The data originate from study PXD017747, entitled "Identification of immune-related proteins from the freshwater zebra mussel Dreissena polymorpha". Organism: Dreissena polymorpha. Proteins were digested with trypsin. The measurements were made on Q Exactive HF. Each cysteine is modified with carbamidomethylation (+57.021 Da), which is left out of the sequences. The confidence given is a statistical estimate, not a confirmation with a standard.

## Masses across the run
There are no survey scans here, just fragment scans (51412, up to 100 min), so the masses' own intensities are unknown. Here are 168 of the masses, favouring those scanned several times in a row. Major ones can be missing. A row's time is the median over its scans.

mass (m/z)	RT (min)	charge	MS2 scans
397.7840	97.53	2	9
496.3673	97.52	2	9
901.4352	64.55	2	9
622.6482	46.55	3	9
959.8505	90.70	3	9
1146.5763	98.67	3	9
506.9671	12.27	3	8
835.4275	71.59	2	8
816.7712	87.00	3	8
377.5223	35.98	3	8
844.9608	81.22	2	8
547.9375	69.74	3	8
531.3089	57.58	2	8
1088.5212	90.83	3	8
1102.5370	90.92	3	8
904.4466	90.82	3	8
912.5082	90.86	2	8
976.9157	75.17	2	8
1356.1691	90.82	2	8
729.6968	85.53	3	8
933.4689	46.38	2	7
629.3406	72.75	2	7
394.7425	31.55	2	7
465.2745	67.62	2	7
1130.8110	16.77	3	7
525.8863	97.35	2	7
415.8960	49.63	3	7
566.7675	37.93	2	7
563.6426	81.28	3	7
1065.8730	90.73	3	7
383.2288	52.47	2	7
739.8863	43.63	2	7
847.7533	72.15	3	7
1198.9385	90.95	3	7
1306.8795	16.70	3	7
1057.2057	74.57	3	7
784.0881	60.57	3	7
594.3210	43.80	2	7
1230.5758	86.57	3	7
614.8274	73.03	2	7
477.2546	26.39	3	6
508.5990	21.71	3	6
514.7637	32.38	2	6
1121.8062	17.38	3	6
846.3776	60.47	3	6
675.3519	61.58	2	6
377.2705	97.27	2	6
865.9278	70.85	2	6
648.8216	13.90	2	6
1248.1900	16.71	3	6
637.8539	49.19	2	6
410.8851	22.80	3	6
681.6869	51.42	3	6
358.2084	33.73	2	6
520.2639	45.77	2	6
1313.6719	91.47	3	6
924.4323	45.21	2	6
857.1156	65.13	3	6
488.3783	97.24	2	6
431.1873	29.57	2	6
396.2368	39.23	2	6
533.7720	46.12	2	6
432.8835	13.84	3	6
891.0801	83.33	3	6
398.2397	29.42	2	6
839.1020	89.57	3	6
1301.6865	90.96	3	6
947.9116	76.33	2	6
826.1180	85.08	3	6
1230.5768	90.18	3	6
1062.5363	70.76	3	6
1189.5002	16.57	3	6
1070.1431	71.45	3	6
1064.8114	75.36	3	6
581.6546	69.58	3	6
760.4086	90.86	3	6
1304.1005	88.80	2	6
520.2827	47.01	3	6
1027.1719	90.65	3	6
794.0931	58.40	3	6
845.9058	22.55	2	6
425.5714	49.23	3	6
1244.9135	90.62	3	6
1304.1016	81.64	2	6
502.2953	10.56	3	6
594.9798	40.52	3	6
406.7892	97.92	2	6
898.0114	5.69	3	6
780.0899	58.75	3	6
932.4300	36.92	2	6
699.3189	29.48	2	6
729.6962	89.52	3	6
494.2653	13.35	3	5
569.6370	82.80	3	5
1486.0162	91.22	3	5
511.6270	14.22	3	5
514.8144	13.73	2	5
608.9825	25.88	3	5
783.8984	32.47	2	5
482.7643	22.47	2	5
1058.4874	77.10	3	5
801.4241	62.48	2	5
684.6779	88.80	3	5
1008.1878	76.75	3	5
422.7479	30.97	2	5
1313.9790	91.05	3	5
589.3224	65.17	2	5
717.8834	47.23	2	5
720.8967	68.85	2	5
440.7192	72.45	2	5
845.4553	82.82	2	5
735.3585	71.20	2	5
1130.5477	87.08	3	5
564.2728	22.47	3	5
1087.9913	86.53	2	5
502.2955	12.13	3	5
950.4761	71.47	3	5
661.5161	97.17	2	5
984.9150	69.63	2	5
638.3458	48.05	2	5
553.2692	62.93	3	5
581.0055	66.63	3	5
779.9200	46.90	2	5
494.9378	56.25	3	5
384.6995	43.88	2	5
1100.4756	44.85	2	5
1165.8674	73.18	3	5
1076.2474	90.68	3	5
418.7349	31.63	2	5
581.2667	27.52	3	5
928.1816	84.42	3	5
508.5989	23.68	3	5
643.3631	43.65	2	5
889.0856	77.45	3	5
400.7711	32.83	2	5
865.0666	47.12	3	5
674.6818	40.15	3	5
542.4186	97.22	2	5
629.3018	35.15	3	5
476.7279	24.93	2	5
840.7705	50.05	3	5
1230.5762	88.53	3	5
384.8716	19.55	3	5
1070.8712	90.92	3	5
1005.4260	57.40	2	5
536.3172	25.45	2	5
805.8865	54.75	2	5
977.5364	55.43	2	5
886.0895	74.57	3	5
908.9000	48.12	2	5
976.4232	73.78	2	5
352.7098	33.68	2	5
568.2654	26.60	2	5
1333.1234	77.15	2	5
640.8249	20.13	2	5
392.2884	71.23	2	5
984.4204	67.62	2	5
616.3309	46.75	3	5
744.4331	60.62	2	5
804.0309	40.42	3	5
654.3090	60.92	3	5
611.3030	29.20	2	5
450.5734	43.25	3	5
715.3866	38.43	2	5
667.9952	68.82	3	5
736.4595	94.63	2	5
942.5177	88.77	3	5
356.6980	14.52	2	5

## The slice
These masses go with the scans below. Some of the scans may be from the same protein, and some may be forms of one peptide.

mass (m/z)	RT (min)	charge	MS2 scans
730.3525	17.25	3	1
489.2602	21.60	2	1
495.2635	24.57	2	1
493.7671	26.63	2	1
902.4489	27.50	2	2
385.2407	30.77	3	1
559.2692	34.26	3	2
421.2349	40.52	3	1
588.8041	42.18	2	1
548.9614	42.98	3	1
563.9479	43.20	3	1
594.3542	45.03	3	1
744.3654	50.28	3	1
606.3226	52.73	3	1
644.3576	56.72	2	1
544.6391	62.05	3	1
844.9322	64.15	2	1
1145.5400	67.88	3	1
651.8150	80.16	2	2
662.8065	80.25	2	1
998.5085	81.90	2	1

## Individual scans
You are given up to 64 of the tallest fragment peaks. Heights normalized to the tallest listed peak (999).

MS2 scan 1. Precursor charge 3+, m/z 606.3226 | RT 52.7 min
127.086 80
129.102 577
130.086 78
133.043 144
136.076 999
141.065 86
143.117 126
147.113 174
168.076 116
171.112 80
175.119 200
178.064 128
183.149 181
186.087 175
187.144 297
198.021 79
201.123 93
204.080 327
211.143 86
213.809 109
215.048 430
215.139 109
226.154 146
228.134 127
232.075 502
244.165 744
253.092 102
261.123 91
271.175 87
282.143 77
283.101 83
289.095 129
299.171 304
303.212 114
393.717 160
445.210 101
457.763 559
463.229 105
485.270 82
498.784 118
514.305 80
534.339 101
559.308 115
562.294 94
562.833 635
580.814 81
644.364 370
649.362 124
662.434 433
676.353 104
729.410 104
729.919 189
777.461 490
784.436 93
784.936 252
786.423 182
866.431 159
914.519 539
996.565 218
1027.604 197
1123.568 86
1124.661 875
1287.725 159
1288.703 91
Peak labels:
ion	m/z
y1	147.113
y2	303.212
y5	662.434
y6	777.461
y7	914.519
y7++	457.763
y8	1027.604
y8++	514.305
y9	1124.661
y9++	562.833
y10	1287.725
y10++	644.364
y12++	729.410
b2	232.075
y1-H2O	129.102
y1-NH3	130.086
y13-H2O++	784.436
y13-NH3++	784.936
a2	204.080
int(GI-CO)	143.117
int(GI)	171.112
int(PL-CO)	183.149
int(QG)	186.087
int(PL)	211.143
int(HD)	253.092
int(YP)	261.123
int(CQ)	289.095
int(QGI)	299.171
int(PLHD)	463.229
int(PLHDV)	562.294
Imm-C(cam)	133.043
Imm-Y	136.076
Suggested sequence: ACQGIYPLHDVFIRK
Posterior probability: 0.99
From: Small ribosomal subunit protein eS1 (DPMN_115966, A0A9D4KNV9)

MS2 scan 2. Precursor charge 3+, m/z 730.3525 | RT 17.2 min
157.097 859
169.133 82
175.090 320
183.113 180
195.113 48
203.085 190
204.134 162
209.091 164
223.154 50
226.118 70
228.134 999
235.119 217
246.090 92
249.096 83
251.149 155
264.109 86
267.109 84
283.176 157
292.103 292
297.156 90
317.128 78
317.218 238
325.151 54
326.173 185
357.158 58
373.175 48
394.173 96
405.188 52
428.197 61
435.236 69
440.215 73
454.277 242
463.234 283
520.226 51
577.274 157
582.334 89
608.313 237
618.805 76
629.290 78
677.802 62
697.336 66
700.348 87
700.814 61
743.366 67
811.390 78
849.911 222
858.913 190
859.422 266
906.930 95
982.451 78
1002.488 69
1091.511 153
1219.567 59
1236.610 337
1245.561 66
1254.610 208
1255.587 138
Peak labels:
ion	m/z
y2	204.134
y3	317.218
y4	454.277
y5	582.334
b2	157.097
b3	228.134
b4-H2O	357.158
int(PVE)	326.173
int(NPVE)	440.215
int(PHGGGN)	520.226
int(PVEHPH)	697.336
Suggested sequence: GVAM[Oxidation]NPVEHPHGGGNHQHIGK
Posterior probability: 0.50
Runners-up: GVAMNPVEHPHGGGNH[Oxidation]QHIGK, probability 0.25; GVAMNPVEHPH[Oxidation]GGGNHQHIGK, probability 0.10
Same sequence; the site is what is uncertain.
From: Large ribosomal subunit protein uL2 (DPMN_139097, A0A9D4G8E8)

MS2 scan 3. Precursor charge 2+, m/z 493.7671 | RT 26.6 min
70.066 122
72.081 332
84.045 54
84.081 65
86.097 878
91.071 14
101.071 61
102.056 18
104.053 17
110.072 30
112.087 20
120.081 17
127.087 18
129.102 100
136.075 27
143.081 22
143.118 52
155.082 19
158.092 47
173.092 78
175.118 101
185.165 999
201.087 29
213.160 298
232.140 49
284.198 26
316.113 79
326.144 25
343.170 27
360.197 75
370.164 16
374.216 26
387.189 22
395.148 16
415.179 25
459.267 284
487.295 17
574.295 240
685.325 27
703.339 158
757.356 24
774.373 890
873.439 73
Peak labels:
ion	m/z
y1	175.118
y2	232.140
y3	360.197
y4	459.267
y5	574.295
y6	703.339
y7	774.373
y8	873.439
b2	213.160
b3	284.198
y1-NH3	158.092
y3-NH3	343.170
y6-H2O	685.325
y7-NH3	757.356
a2	185.165
int(AE-CO)	173.092
int(AE)	201.087
int(AED)	316.113
int(VAED)	415.179
Imm-V	72.081
Imm-E-H2O	84.045
Imm-L/I	86.097
Imm-Q	101.071
Imm-E	102.056
Imm-R-NH3	112.087
Suggested sequence: LVAEDVQGR
Posterior probability: 0.99
From: Small ribosomal subunit protein eS1 (DPMN_115966, A0A9D4KNV9)

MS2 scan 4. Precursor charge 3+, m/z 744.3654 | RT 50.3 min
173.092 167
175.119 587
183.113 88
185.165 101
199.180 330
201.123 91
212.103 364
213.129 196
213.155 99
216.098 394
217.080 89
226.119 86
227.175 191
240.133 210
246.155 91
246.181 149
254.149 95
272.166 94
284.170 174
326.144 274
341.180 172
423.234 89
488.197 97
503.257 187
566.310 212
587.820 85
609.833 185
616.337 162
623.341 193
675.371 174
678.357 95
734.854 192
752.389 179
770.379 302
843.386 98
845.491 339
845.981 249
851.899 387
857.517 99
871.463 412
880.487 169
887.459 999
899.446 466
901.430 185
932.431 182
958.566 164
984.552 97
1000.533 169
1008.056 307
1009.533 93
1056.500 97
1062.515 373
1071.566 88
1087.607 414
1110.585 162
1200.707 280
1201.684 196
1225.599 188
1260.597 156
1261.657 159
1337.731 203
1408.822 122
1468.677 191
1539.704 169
Peak labels:
ion	m/z
y1	175.119
y3	423.234
y5	623.341
y6	752.389
y7	880.487
y8	1009.533
y9	1110.585
y10	1225.599
y12	1468.677
y12++	734.854
y13	1539.704
y13++	770.379
y14++	851.899
y15++	901.430
y14-NH3++	843.386
b3-H2O	240.133
b4-H2O	341.180
Suggested sequence: ASVTAVYADQDTEKETVFTR
Posterior probability: 0.99
From: SMC hinge domain-containing protein (DPMN_121292, A0A9D4GPU6)

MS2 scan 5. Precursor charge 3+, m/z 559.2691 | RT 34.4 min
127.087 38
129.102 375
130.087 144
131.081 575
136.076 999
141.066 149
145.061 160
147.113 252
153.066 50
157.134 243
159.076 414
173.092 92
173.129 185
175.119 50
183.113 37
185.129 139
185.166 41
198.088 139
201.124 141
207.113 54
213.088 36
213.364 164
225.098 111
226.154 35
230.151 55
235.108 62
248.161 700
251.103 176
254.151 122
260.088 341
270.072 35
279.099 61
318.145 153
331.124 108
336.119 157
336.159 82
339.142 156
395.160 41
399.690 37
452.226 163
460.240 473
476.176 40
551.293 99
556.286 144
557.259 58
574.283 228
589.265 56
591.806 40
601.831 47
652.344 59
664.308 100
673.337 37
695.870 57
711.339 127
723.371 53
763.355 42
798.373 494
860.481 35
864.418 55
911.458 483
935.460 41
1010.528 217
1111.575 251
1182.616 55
Peak labels:
ion	m/z
y1	147.113
y2	248.161
y4	460.240
y5	574.283
y6	711.339
y7	798.373
y7++	399.690
y8	911.458
y9	1010.528
y10	1111.575
y10++	556.286
y11	1182.616
y11++	591.806
y12++	673.337
b2	159.076
b4	331.124
y1-H2O	129.102
y1-NH3	130.087
y2-H2O	230.151
y3-H2O++	173.092
y5-NH3	557.259
b2-H2O	141.066
b3-H2O	198.088
b5-H2O	476.176
a2	131.081
int(SG)	145.061
int(TV-CO)	173.129
int(TV-H2O)	183.113
int(TV)	201.124
int(YA-CO)	207.113
int(PD)	213.088
int(SH)	225.098
int(YA)	235.108
int(DY-CO)	251.103
int(SGD)	260.088
int(DY)	279.099
int(GDY)	336.119
int(SHN)	339.142
int(ISHN)	452.226
Imm-Y	136.076
Suggested sequence: ASGDYATVISHNPDTK
Posterior probability: 0.99
From: Large ribosomal subunit protein uL2 (DPMN_139097, A0A9D4G8E8)

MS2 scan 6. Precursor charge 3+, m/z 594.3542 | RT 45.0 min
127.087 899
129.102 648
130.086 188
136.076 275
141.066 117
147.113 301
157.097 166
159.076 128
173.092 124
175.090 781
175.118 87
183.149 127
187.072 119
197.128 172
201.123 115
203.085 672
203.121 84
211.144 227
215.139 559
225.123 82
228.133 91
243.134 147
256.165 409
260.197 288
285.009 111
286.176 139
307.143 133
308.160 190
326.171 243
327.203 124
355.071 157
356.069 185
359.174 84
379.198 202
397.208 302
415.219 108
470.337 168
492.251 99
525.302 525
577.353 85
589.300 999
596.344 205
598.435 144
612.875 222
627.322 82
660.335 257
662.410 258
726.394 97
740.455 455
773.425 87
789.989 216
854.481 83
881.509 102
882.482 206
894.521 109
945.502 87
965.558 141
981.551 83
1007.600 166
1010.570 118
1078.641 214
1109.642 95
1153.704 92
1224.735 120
Peak labels:
ion	m/z
y1	147.113
y2	260.197
y4	470.337
y5	598.435
y11	1153.704
y11++	577.353
y12	1224.735
y12++	612.875
y13++	662.410
y15++	740.455
y16++	789.989
b2	203.085
b4	359.174
y1-H2O	129.102
y1-NH3	130.086
a2	175.090
int(VAG)	228.133
int(VGV)	256.165
int(GVVA)	327.203
Suggested sequence: AMVGVVAGGGRIDKPILK
Posterior probability: 0.99
From: Large ribosomal subunit protein uL2 (DPMN_139097, A0A9D4G8E8)
Looks chimeric with: EITALAPPTM[Oxidation]K (2+), giving b2 243.134, b4 415.219, y4 492.251, y5 589.300, y6 660.335, y7 773.425, y9 945.502

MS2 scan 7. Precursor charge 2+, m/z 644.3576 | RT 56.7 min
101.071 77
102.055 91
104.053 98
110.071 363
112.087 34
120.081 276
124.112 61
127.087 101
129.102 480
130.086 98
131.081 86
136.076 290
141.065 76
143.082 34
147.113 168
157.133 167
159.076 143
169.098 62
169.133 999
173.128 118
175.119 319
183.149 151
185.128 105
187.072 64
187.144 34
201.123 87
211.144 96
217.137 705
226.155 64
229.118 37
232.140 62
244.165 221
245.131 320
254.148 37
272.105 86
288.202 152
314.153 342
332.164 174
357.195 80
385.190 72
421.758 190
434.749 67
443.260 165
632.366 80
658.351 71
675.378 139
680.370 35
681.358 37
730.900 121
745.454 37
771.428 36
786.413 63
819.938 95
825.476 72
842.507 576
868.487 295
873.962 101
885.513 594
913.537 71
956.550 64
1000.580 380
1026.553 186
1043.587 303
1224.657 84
Peak labels:
ion	m/z
y1	175.119
y2	288.202
y5	675.378
y7	885.513
y7++	443.260
y8	956.550
y9	1043.587
b2	245.131
b3	332.164
y5-NH3	658.351
y6-NH3	771.428
y7-NH3	868.487
y7-NH3++	434.749
y9-NH3	1026.553
b3-H2O	314.153
b4-H2O	385.190
a2	217.137
Imm-E	102.055
Imm-M	104.053
Imm-R-NH3	112.087
Suggested sequence: LMSAPLSK[Carbamyl]ELR
Posterior probability: 0.90
From: KOW domain-containing protein (DPMN_166102, A0A9D4EW81)

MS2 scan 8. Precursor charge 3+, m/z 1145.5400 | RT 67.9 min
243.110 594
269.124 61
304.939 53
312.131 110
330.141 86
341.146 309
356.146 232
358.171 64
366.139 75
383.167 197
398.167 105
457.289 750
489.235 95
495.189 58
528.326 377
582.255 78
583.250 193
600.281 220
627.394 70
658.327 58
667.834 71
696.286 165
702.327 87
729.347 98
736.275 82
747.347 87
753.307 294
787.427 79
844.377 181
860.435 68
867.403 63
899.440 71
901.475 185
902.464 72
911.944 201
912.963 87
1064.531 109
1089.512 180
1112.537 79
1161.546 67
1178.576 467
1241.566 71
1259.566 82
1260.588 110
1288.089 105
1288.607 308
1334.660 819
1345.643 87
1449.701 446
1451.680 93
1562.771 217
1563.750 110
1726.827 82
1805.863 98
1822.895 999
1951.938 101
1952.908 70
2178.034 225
Peak labels:
ion	m/z
y4	457.289
y5	528.326
y6	627.394
y7	787.427
y8	901.475
y9	1064.531
y10	1178.576
y12	1334.660
y12++	667.834
y13	1449.701
y14	1562.771
y16	1822.895
y16++	911.944
y17	1951.938
y19	2178.034
y19++	1089.512
y22++	1259.566
y23++	1288.089
b2	243.110
b3	330.141
b6	600.281
b7	747.347
b8	860.435
y10-NH3	1161.546
y16-NH3	1805.863
b3-H2O	312.131
b4-H2O	383.167
b6-H2O	582.255
b6-NH3	583.250
b9-H2O	899.440
int(PEN)	341.146
int(PEE)	356.146
int(SAQA)	358.171
int(GPEN)	398.167
int(PYLD)	489.235
int(PENPEE)	696.286
int(PEEPYL)	729.347
Suggested sequence: NQSAQAFLGPENPEEPYLDGVNYNCVAPGKR
Posterior probability: 0.99
From: SMC hinge domain-containing protein (DPMN_121292, A0A9D4GPU6)

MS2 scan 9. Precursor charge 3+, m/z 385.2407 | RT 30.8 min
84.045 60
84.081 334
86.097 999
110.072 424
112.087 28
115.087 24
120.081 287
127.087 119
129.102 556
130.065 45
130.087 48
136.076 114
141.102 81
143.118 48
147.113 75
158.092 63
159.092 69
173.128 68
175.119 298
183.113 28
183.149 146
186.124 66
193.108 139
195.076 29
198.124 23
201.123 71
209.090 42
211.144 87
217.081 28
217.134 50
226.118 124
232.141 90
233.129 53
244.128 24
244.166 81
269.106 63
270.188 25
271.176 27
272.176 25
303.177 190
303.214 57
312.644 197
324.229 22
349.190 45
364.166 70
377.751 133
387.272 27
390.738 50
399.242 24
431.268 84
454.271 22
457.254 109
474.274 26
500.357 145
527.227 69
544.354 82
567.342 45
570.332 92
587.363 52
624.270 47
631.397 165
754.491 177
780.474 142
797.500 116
Peak labels:
ion	m/z
y1	175.119
y2	232.141
y3	303.177
y4	474.274
y5	587.363
y7	797.500
b4	454.271
y1-NH3	158.092
y4-NH3	457.254
y5-NH3	570.332
y7-NH3	780.474
y7-NH3++	390.738
a2	201.123
int(PIL)	324.229
Imm-K-NH3	84.081
Imm-L/I	86.097
Imm-R-NH3	112.087
Suggested sequence: IDKPILK[Carbamyl]AGR
Posterior probability: 0.80
Runners-up: IDK[Carbamyl]PILKAGR, probability 0.05
Same sequence; the site is what is uncertain.
From: Large ribosomal subunit protein uL2 (DPMN_139097, A0A9D4G8E8)

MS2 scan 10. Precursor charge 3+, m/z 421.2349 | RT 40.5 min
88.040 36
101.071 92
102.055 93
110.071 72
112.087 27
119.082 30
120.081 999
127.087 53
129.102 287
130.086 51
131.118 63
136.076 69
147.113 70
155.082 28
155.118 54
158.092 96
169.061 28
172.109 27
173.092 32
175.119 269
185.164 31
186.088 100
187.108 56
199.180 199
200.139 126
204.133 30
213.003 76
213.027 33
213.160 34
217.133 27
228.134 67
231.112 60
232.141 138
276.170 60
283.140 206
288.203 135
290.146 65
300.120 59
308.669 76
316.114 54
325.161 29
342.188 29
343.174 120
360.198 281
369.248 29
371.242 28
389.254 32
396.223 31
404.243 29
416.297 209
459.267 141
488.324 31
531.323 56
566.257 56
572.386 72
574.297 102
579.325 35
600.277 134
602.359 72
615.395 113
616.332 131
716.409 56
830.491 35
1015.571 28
Compared with scan 3, the neutral mass is about 275.16 Da heavier. Shared peaks include scan 3's y1, y2, y3, y4 and y5. Moved by the same mass: that scan's b2 to 488.324 (b4 here).
Peak labels:
ion	m/z
y1	175.119
y2	232.141
y3	360.198
y4	459.267
y5	574.297
b2	276.170
b3	389.254
b4	488.324
y1-NH3	158.092
y3-H2O	342.188
y3-NH3	343.174
b3-H2O	371.242
int(AED)	316.114
Imm-D	88.040
Imm-Q	101.071
Imm-E	102.055
Imm-R-NH3	112.087
Imm-F	120.081
Suggested sequence: FKLVAEDVQGR
Posterior probability: 0.99
From: Small ribosomal subunit protein eS1 (DPMN_115966, A0A9D4KNV9)

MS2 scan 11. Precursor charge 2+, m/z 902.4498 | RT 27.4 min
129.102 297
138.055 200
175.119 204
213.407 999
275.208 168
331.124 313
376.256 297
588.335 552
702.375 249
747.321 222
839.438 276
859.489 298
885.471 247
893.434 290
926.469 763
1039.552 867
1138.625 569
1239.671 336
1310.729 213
Relative to scan 5, this peptide measures about 128.10 Da heavier. Recurring here: that scan's b4. Shifted by that mass: that scan's y1 to 275.208 (y2 here), y2 to 376.256 (y3 here), y4 to 588.335 (y5 here), y5 to 702.375 (y6 here), y6 to 839.438 (y7 here).
Peak labels:
ion	m/z
y2	275.208
y3	376.256
y5	588.335
y6	702.375
y7	839.438
y8	926.469
y9	1039.552
y10	1138.625
y11	1239.671
b4	331.124
y1-H2O	129.102
parent-H2O++	893.434
Suggested sequence: ASGDYATVISHNPDTKK
Posterior probability: 0.99
From: Large ribosomal subunit protein uL2 (DPMN_139097, A0A9D4G8E8)

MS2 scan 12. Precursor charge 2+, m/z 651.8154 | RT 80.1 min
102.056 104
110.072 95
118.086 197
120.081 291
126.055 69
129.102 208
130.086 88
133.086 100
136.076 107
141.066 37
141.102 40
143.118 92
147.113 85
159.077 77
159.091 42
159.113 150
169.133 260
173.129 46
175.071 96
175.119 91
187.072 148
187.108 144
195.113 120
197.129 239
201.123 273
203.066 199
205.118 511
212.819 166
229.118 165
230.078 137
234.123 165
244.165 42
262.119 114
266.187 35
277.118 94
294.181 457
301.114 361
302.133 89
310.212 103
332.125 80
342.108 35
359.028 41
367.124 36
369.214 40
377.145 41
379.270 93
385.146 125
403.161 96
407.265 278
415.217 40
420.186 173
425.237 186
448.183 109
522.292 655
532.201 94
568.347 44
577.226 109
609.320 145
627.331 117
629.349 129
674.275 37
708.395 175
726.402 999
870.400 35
Peak labels:
ion	m/z
y1	118.086
y2	205.118
y6	629.349
y7	726.402
b2	187.072
b3	301.114
b4	448.183
b5	577.226
b6	674.275
b8	870.400
y2-H2O	187.108
y3-H2O	302.133
y4-H2O	415.217
y7-H2O	708.395
a2	159.077
a4	420.186
int(PPV)	294.181
int(PVL)	310.212
int(DNF)	377.145
int(PPVL)	407.265
int(PVLD)	425.237
int(PPVLD)	522.292
int(PPVLDS)	609.320
Imm-E	102.056
Imm-F	120.081
Suggested sequence: ADNFEPPVLDSV
Posterior probability: 0.99
From: Small ribosomal subunit protein eS1 (DPMN_115966, A0A9D4KNV9)

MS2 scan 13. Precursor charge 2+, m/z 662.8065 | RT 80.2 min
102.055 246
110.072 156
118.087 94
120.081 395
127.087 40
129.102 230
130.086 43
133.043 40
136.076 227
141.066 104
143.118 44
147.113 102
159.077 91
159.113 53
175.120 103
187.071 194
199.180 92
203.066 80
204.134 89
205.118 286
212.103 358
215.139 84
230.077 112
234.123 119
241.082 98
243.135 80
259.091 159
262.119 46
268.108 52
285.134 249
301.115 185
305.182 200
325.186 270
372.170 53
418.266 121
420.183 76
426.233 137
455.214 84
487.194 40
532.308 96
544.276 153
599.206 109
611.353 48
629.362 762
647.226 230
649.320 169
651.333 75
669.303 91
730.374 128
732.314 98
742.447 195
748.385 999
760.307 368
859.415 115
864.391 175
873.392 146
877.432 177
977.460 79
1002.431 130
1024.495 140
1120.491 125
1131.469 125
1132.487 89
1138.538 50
Relative to scan 12, the neutral mass is about 21.98 Da heavier. The peaks in common include that scan's b2, b3, y1 and y2. Moved by the same mass: that scan's y6 to 651.333, y7 to 748.385.
Peak labels:
ion	m/z
y1	118.087
y2	205.118
y4	455.214
y6	651.333
y7	748.385
y8	877.432
y9	1024.495
y10	1138.538
b2	187.071
b3	301.115
b10	1120.491
y7-H2O	730.374
y8-H2O	859.415
a2	159.077
int(PPVLD[Cation:Na])	544.276
Imm-E	102.055
Imm-F	120.081
Suggested sequence: ADNFEPPVLDSV + a sodium ion in place of a proton (+21.982 Da) (site open)
Posterior probability: 0.90
From: Small ribosomal subunit protein eS1 (DPMN_115966, A0A9D4KNV9)

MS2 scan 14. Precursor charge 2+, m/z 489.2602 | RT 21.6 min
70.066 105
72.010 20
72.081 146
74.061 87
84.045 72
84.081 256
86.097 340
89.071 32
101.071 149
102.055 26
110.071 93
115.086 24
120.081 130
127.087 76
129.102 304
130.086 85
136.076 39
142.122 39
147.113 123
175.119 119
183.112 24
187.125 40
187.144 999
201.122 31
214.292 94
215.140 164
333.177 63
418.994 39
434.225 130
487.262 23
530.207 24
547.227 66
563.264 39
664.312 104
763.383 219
Peak labels:
ion	m/z
y1	147.113
y3	333.177
y4	434.225
y5	563.264
y6	664.312
y7	763.383
b2	215.140
y1-H2O	129.102
y1-NH3	130.086
a1	74.061
a2	187.144
int(VT-H2O)	183.112
int(VT)	201.122
Imm-V	72.081
Imm-E-H2O	84.045
Imm-K-NH3	84.081
Imm-L/I	86.097
Imm-E	102.055
Suggested sequence: TIVTETGEK
Posterior probability: 0.99
From: Small ribosomal subunit protein eS1 (DPMN_115966, A0A9D4KNV9)

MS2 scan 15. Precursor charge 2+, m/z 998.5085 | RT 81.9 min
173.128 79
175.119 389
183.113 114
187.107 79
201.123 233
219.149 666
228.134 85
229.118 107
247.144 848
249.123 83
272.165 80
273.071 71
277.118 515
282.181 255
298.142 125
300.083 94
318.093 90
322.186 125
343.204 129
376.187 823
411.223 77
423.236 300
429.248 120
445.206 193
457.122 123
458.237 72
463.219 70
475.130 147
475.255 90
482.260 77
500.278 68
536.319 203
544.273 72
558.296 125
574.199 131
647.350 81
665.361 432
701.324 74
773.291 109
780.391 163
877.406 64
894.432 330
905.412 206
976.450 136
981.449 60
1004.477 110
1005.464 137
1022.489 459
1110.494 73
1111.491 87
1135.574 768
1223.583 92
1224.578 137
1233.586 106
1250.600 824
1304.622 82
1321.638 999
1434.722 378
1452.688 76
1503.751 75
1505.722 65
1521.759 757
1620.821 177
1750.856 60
Peak labels:
ion	m/z
y1	175.119
y2	322.186
y3	423.236
y4	536.319
y5	665.361
y6	780.391
y7	894.432
y8	1022.489
y9	1135.574
y10	1250.600
y11	1321.638
y12	1434.722
y13	1521.759
y14	1620.821
b2	247.144
b3	376.187
b4	475.255
y5-H2O	647.350
y7-NH3	877.406
y8-H2O	1004.477
y8-NH3	1005.464
y10-NH3	1233.586
y11-NH3	1304.622
y13-H2O	1503.751
b5-H2O	544.273
a2	219.149
int(SL-CO)	173.128
int(SL-H2O)	183.113
int(VS)	187.107
int(SL)	201.123
int(EV)	229.118
int(TF)	249.123
int(FE)	277.118
int(FEVS)	463.219
Suggested sequence: VFEVSLADLQNDEITFR
Posterior probability: 0.99
From: Small ribosomal subunit protein eS1 (DPMN_115966, A0A9D4KNV9)

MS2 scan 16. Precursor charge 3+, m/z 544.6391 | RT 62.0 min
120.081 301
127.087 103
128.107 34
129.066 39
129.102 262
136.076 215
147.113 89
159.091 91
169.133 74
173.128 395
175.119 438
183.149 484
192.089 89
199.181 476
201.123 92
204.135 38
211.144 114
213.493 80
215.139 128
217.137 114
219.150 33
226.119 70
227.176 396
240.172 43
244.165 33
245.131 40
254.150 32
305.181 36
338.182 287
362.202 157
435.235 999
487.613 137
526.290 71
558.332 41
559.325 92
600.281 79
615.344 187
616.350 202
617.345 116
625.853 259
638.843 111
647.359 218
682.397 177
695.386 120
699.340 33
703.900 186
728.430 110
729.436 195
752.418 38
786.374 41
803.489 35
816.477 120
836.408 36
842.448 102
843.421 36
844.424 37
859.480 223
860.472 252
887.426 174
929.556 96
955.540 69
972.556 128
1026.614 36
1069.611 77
Peak labels:
ion	m/z
y1	175.119
y2	338.182
y3	435.235
y8++	526.290
y10++	647.359
y11++	703.900
y12++	752.418
b2	129.066
b3	226.119
y6-NH3	836.408
y10-NH3++	638.843
y11-NH3++	695.386
Imm-F	120.081
Imm-Y	136.076
Suggested sequence: GAPLAK[Carbamyl]VVFRDPYR
Posterior probability: 0.85
From: Large ribosomal subunit protein uL2 (DPMN_139097, A0A9D4G8E8)

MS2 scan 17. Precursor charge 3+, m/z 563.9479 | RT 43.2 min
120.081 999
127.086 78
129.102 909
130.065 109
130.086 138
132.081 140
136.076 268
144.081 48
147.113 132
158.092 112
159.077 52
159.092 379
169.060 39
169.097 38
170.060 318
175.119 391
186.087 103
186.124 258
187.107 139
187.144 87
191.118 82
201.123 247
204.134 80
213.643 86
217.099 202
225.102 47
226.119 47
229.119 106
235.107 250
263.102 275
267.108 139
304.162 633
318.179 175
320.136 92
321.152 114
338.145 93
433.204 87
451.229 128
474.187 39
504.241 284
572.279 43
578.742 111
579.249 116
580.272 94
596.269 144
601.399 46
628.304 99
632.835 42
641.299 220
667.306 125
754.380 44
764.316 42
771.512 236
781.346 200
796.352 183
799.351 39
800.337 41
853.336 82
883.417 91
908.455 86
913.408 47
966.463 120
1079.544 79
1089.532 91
Peak labels:
ion	m/z
y1	147.113
y2	204.134
y4	318.179
y6	504.241
y7	641.299
y7++	321.152
y8	754.380
y9	883.417
y11++	572.279
b2	263.102
y1-H2O	129.102
y1-NH3	130.086
y2-H2O	186.124
y2-NH3	187.107
y9-H2O++	433.204
y10-CH4SO	966.463
y11-CH4SO	1079.544
a2	235.107
Imm-F	120.081
Suggested sequence: FDVGKLM[Oxidation]ELHGEGGGK
Posterior probability: 0.99
From: Small ribosomal subunit protein eS1 (DPMN_115966, A0A9D4KNV9)

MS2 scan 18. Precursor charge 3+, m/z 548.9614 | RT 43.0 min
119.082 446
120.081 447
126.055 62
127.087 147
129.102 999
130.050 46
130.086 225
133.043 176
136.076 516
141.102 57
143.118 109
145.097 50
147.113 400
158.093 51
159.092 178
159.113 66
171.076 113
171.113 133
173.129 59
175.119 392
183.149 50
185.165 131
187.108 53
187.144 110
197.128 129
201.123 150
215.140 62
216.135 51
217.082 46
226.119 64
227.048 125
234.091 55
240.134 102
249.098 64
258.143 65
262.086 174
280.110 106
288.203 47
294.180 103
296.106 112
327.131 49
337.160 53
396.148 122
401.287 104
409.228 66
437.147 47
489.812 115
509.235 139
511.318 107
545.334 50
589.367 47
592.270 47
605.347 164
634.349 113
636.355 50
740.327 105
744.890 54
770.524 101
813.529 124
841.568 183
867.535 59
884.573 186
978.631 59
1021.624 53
Peak labels:
ion	m/z
y1	175.119
y2	288.203
y3	401.287
y6	813.529
y7	884.573
y8	1021.624
y8++	511.318
b2	262.086
y1-NH3	158.093
y7-NH3	867.535
a2	234.091
int(AQH)	337.160
Imm-C(cam)	133.043
Imm-Y	136.076
Suggested sequence: TCYAQHAQIK[Carbamyl]LIR
Posterior probability: 0.85
From: Small ribosomal subunit protein eS1 (DPMN_115966, A0A9D4KNV9)

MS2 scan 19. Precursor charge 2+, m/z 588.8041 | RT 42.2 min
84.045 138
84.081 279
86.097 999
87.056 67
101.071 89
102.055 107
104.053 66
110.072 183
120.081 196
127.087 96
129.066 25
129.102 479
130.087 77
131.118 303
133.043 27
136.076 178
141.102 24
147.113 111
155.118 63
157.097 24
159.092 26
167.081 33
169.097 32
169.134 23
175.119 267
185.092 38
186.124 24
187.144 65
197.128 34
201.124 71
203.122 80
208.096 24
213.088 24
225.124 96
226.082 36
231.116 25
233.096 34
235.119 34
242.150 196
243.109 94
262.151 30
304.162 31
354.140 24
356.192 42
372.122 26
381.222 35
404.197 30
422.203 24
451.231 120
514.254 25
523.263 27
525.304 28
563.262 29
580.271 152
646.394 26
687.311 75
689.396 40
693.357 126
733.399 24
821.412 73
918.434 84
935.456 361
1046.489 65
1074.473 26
Peak labels:
ion	m/z
y1	175.119
y2	304.162
y3	451.231
y4	580.271
y5	693.357
y6	821.412
y7	935.456
b2	242.150
b3	356.192
y7-NH3	918.434
y8-NH3	1046.489
y8-H2O++	523.263
b2-NH3	225.124
int(QN)	243.109
Imm-E-H2O	84.045
Imm-L/I	86.097
Imm-N	87.056
Imm-Q	101.071
Imm-E	102.055
Imm-F	120.081
Suggested sequence: LQNQIEFER
Posterior probability: 0.99
From: SMC hinge domain-containing protein (DPMN_121292, A0A9D4GPU6)

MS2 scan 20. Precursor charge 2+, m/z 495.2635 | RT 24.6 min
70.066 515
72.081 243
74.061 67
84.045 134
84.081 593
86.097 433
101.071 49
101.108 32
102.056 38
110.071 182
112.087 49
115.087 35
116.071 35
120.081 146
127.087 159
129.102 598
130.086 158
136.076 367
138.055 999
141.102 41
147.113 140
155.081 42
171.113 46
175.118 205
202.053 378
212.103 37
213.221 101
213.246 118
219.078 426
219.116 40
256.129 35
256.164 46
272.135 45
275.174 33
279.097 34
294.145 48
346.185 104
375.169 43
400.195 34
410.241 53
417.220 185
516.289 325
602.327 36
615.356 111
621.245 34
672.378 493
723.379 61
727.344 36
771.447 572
Peak labels:
ion	m/z
y1	175.118
y4	346.185
y5	417.220
y6	516.289
y7	615.356
y8	672.378
y9	771.447
b2	219.078
b4	375.169
y3-NH3	272.135
y5-NH3	400.195
b2-CH4SO	155.081
b5-CH4SO	410.241
int(VGV)	256.164
Imm-V	72.081
Imm-R-NH3	112.087
Suggested sequence: AM[Oxidation]VGVVAGGGR
Posterior probability: 0.99
From: Large ribosomal subunit protein uL2 (DPMN_139097, A0A9D4G8E8)

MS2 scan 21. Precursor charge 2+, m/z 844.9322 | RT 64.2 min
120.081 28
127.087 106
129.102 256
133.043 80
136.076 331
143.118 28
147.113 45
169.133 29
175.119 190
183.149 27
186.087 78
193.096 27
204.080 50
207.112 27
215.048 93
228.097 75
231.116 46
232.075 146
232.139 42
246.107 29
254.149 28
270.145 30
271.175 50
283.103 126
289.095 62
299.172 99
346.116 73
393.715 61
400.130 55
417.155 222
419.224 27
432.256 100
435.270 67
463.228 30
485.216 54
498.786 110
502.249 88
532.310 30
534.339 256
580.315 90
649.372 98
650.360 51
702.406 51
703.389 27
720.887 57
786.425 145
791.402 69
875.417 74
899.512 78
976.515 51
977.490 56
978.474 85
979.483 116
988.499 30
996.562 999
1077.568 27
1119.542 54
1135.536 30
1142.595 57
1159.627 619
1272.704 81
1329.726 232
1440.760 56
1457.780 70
Compared with scan 1, the neutral mass is about 128.10 Da lighter. Recurring here: scan 1's b2. Moved by the same mass: scan 1's y2 to 175.119 (y1 here), y5 to 534.339 (y4 here), y6 to 649.372 (y5 here), y7 to 786.425 (y6 here), y8 to 899.512 (y7 here).
Peak labels:
ion	m/z
y1	175.119
y3	435.270
y4	534.339
y5	649.372
y6	786.425
y7	899.512
y8	996.562
y8++	498.786
y9	1159.627
y9++	580.315
y10	1272.704
y11	1329.726
y12	1457.780
b2	232.075
b4	417.155
y2-NH3	271.175
y9-NH3	1142.595
y12-NH3	1440.760
y12-NH3++	720.887
b4-NH3	400.130
a2	204.080
int(QG)	186.087
int(CQ)	289.095
int(QGI)	299.172
int(CQG)	346.116
int(PLHD)	463.228
Imm-F	120.081
Imm-C(cam)	133.043
Imm-Y	136.076
Suggested sequence: ACQGIYPLHDVFIR
Posterior probability: 0.99
From: Small ribosomal subunit protein eS1 (DPMN_115966, A0A9D4KNV9)

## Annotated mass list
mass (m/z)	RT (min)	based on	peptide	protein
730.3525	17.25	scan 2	GVAM[Oxidation]NPVEHPHGGGNHQHIGK (site uncertain)	Large ribosomal subunit protein uL2 (A0A9D4G8E8)
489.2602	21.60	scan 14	TIVTETGEK	Small ribosomal subunit protein eS1 (A0A9D4KNV9)
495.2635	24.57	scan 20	AM[Oxidation]VGVVAGGGR	Large ribosomal subunit protein uL2 (A0A9D4G8E8)
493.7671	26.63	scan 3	LVAEDVQGR	Small ribosomal subunit protein eS1 (A0A9D4KNV9)
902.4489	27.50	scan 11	ASGDYATVISHNPDTKK	Large ribosomal subunit protein uL2 (A0A9D4G8E8)
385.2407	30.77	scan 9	IDKPILK[Carbamyl]AGR (site uncertain)	Large ribosomal subunit protein uL2 (A0A9D4G8E8)
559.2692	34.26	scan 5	ASGDYATVISHNPDTK	Large ribosomal subunit protein uL2 (A0A9D4G8E8)
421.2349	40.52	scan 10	FKLVAEDVQGR	Small ribosomal subunit protein eS1 (A0A9D4KNV9)
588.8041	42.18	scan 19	LQNQIEFER	SMC hinge domain-containing protein (A0A9D4GPU6)
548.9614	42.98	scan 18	TCYAQHAQIK[Carbamyl]LIR	Small ribosomal subunit protein eS1 (A0A9D4KNV9)
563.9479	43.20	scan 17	FDVGKLM[Oxidation]ELHGEGGGK	Small ribosomal subunit protein eS1 (A0A9D4KNV9)
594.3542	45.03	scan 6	AMVGVVAGGGRIDKPILK	Large ribosomal subunit protein uL2 (A0A9D4G8E8)
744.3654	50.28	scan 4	ASVTAVYADQDTEKETVFTR	SMC hinge domain-containing protein (A0A9D4GPU6)
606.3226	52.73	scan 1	ACQGIYPLHDVFIRK	Small ribosomal subunit protein eS1 (A0A9D4KNV9)
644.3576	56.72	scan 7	LMSAPLSK[Carbamyl]ELR	KOW domain-containing protein (A0A9D4EW81)
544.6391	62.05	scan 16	GAPLAK[Carbamyl]VVFRDPYR	Large ribosomal subunit protein uL2 (A0A9D4G8E8)
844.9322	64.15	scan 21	ACQGIYPLHDVFIR	Small ribosomal subunit protein eS1 (A0A9D4KNV9)
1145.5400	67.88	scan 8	NQSAQAFLGPENPEEPYLDGVNYNCVAPGKR	SMC hinge domain-containing protein (A0A9D4GPU6)
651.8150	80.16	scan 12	ADNFEPPVLDSV	Small ribosomal subunit protein eS1 (A0A9D4KNV9)
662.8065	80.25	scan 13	ADNFEPPVLDSV plus a sodium ion in place of a proton (+21.982 Da), site not determined	Small ribosomal subunit protein eS1 (A0A9D4KNV9)
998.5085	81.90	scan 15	VFEVSLADLQNDEITFR	Small ribosomal subunit protein eS1 (A0A9D4KNV9)

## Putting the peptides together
- Scans 1, 3, 10, 12, 13, 14, 15, 17, 18 and 21: 9 peptides of Small ribosomal subunit protein eS1 (DPMN_115966, A0A9D4KNV9). These scans cover residues 66-82, 84-94, 153-165, 200-214, 223-247 and 251-262 of its 262 residues.
- Scans 2, 5, 6, 9, 11, 16 and 20: 7 peptides of Large ribosomal subunit protein uL2 (DPMN_139097, A0A9D4G8E8). These scans cover residues 55-68, 129-145, 164-184 and 201-221 of its 259 residues.
- Scans 4, 8 and 19: 3 peptides of SMC hinge domain-containing protein (DPMN_121292, A0A9D4GPU6). These scans cover residues 41-60, 783-791 and 1067-1097 of its 1217 residues.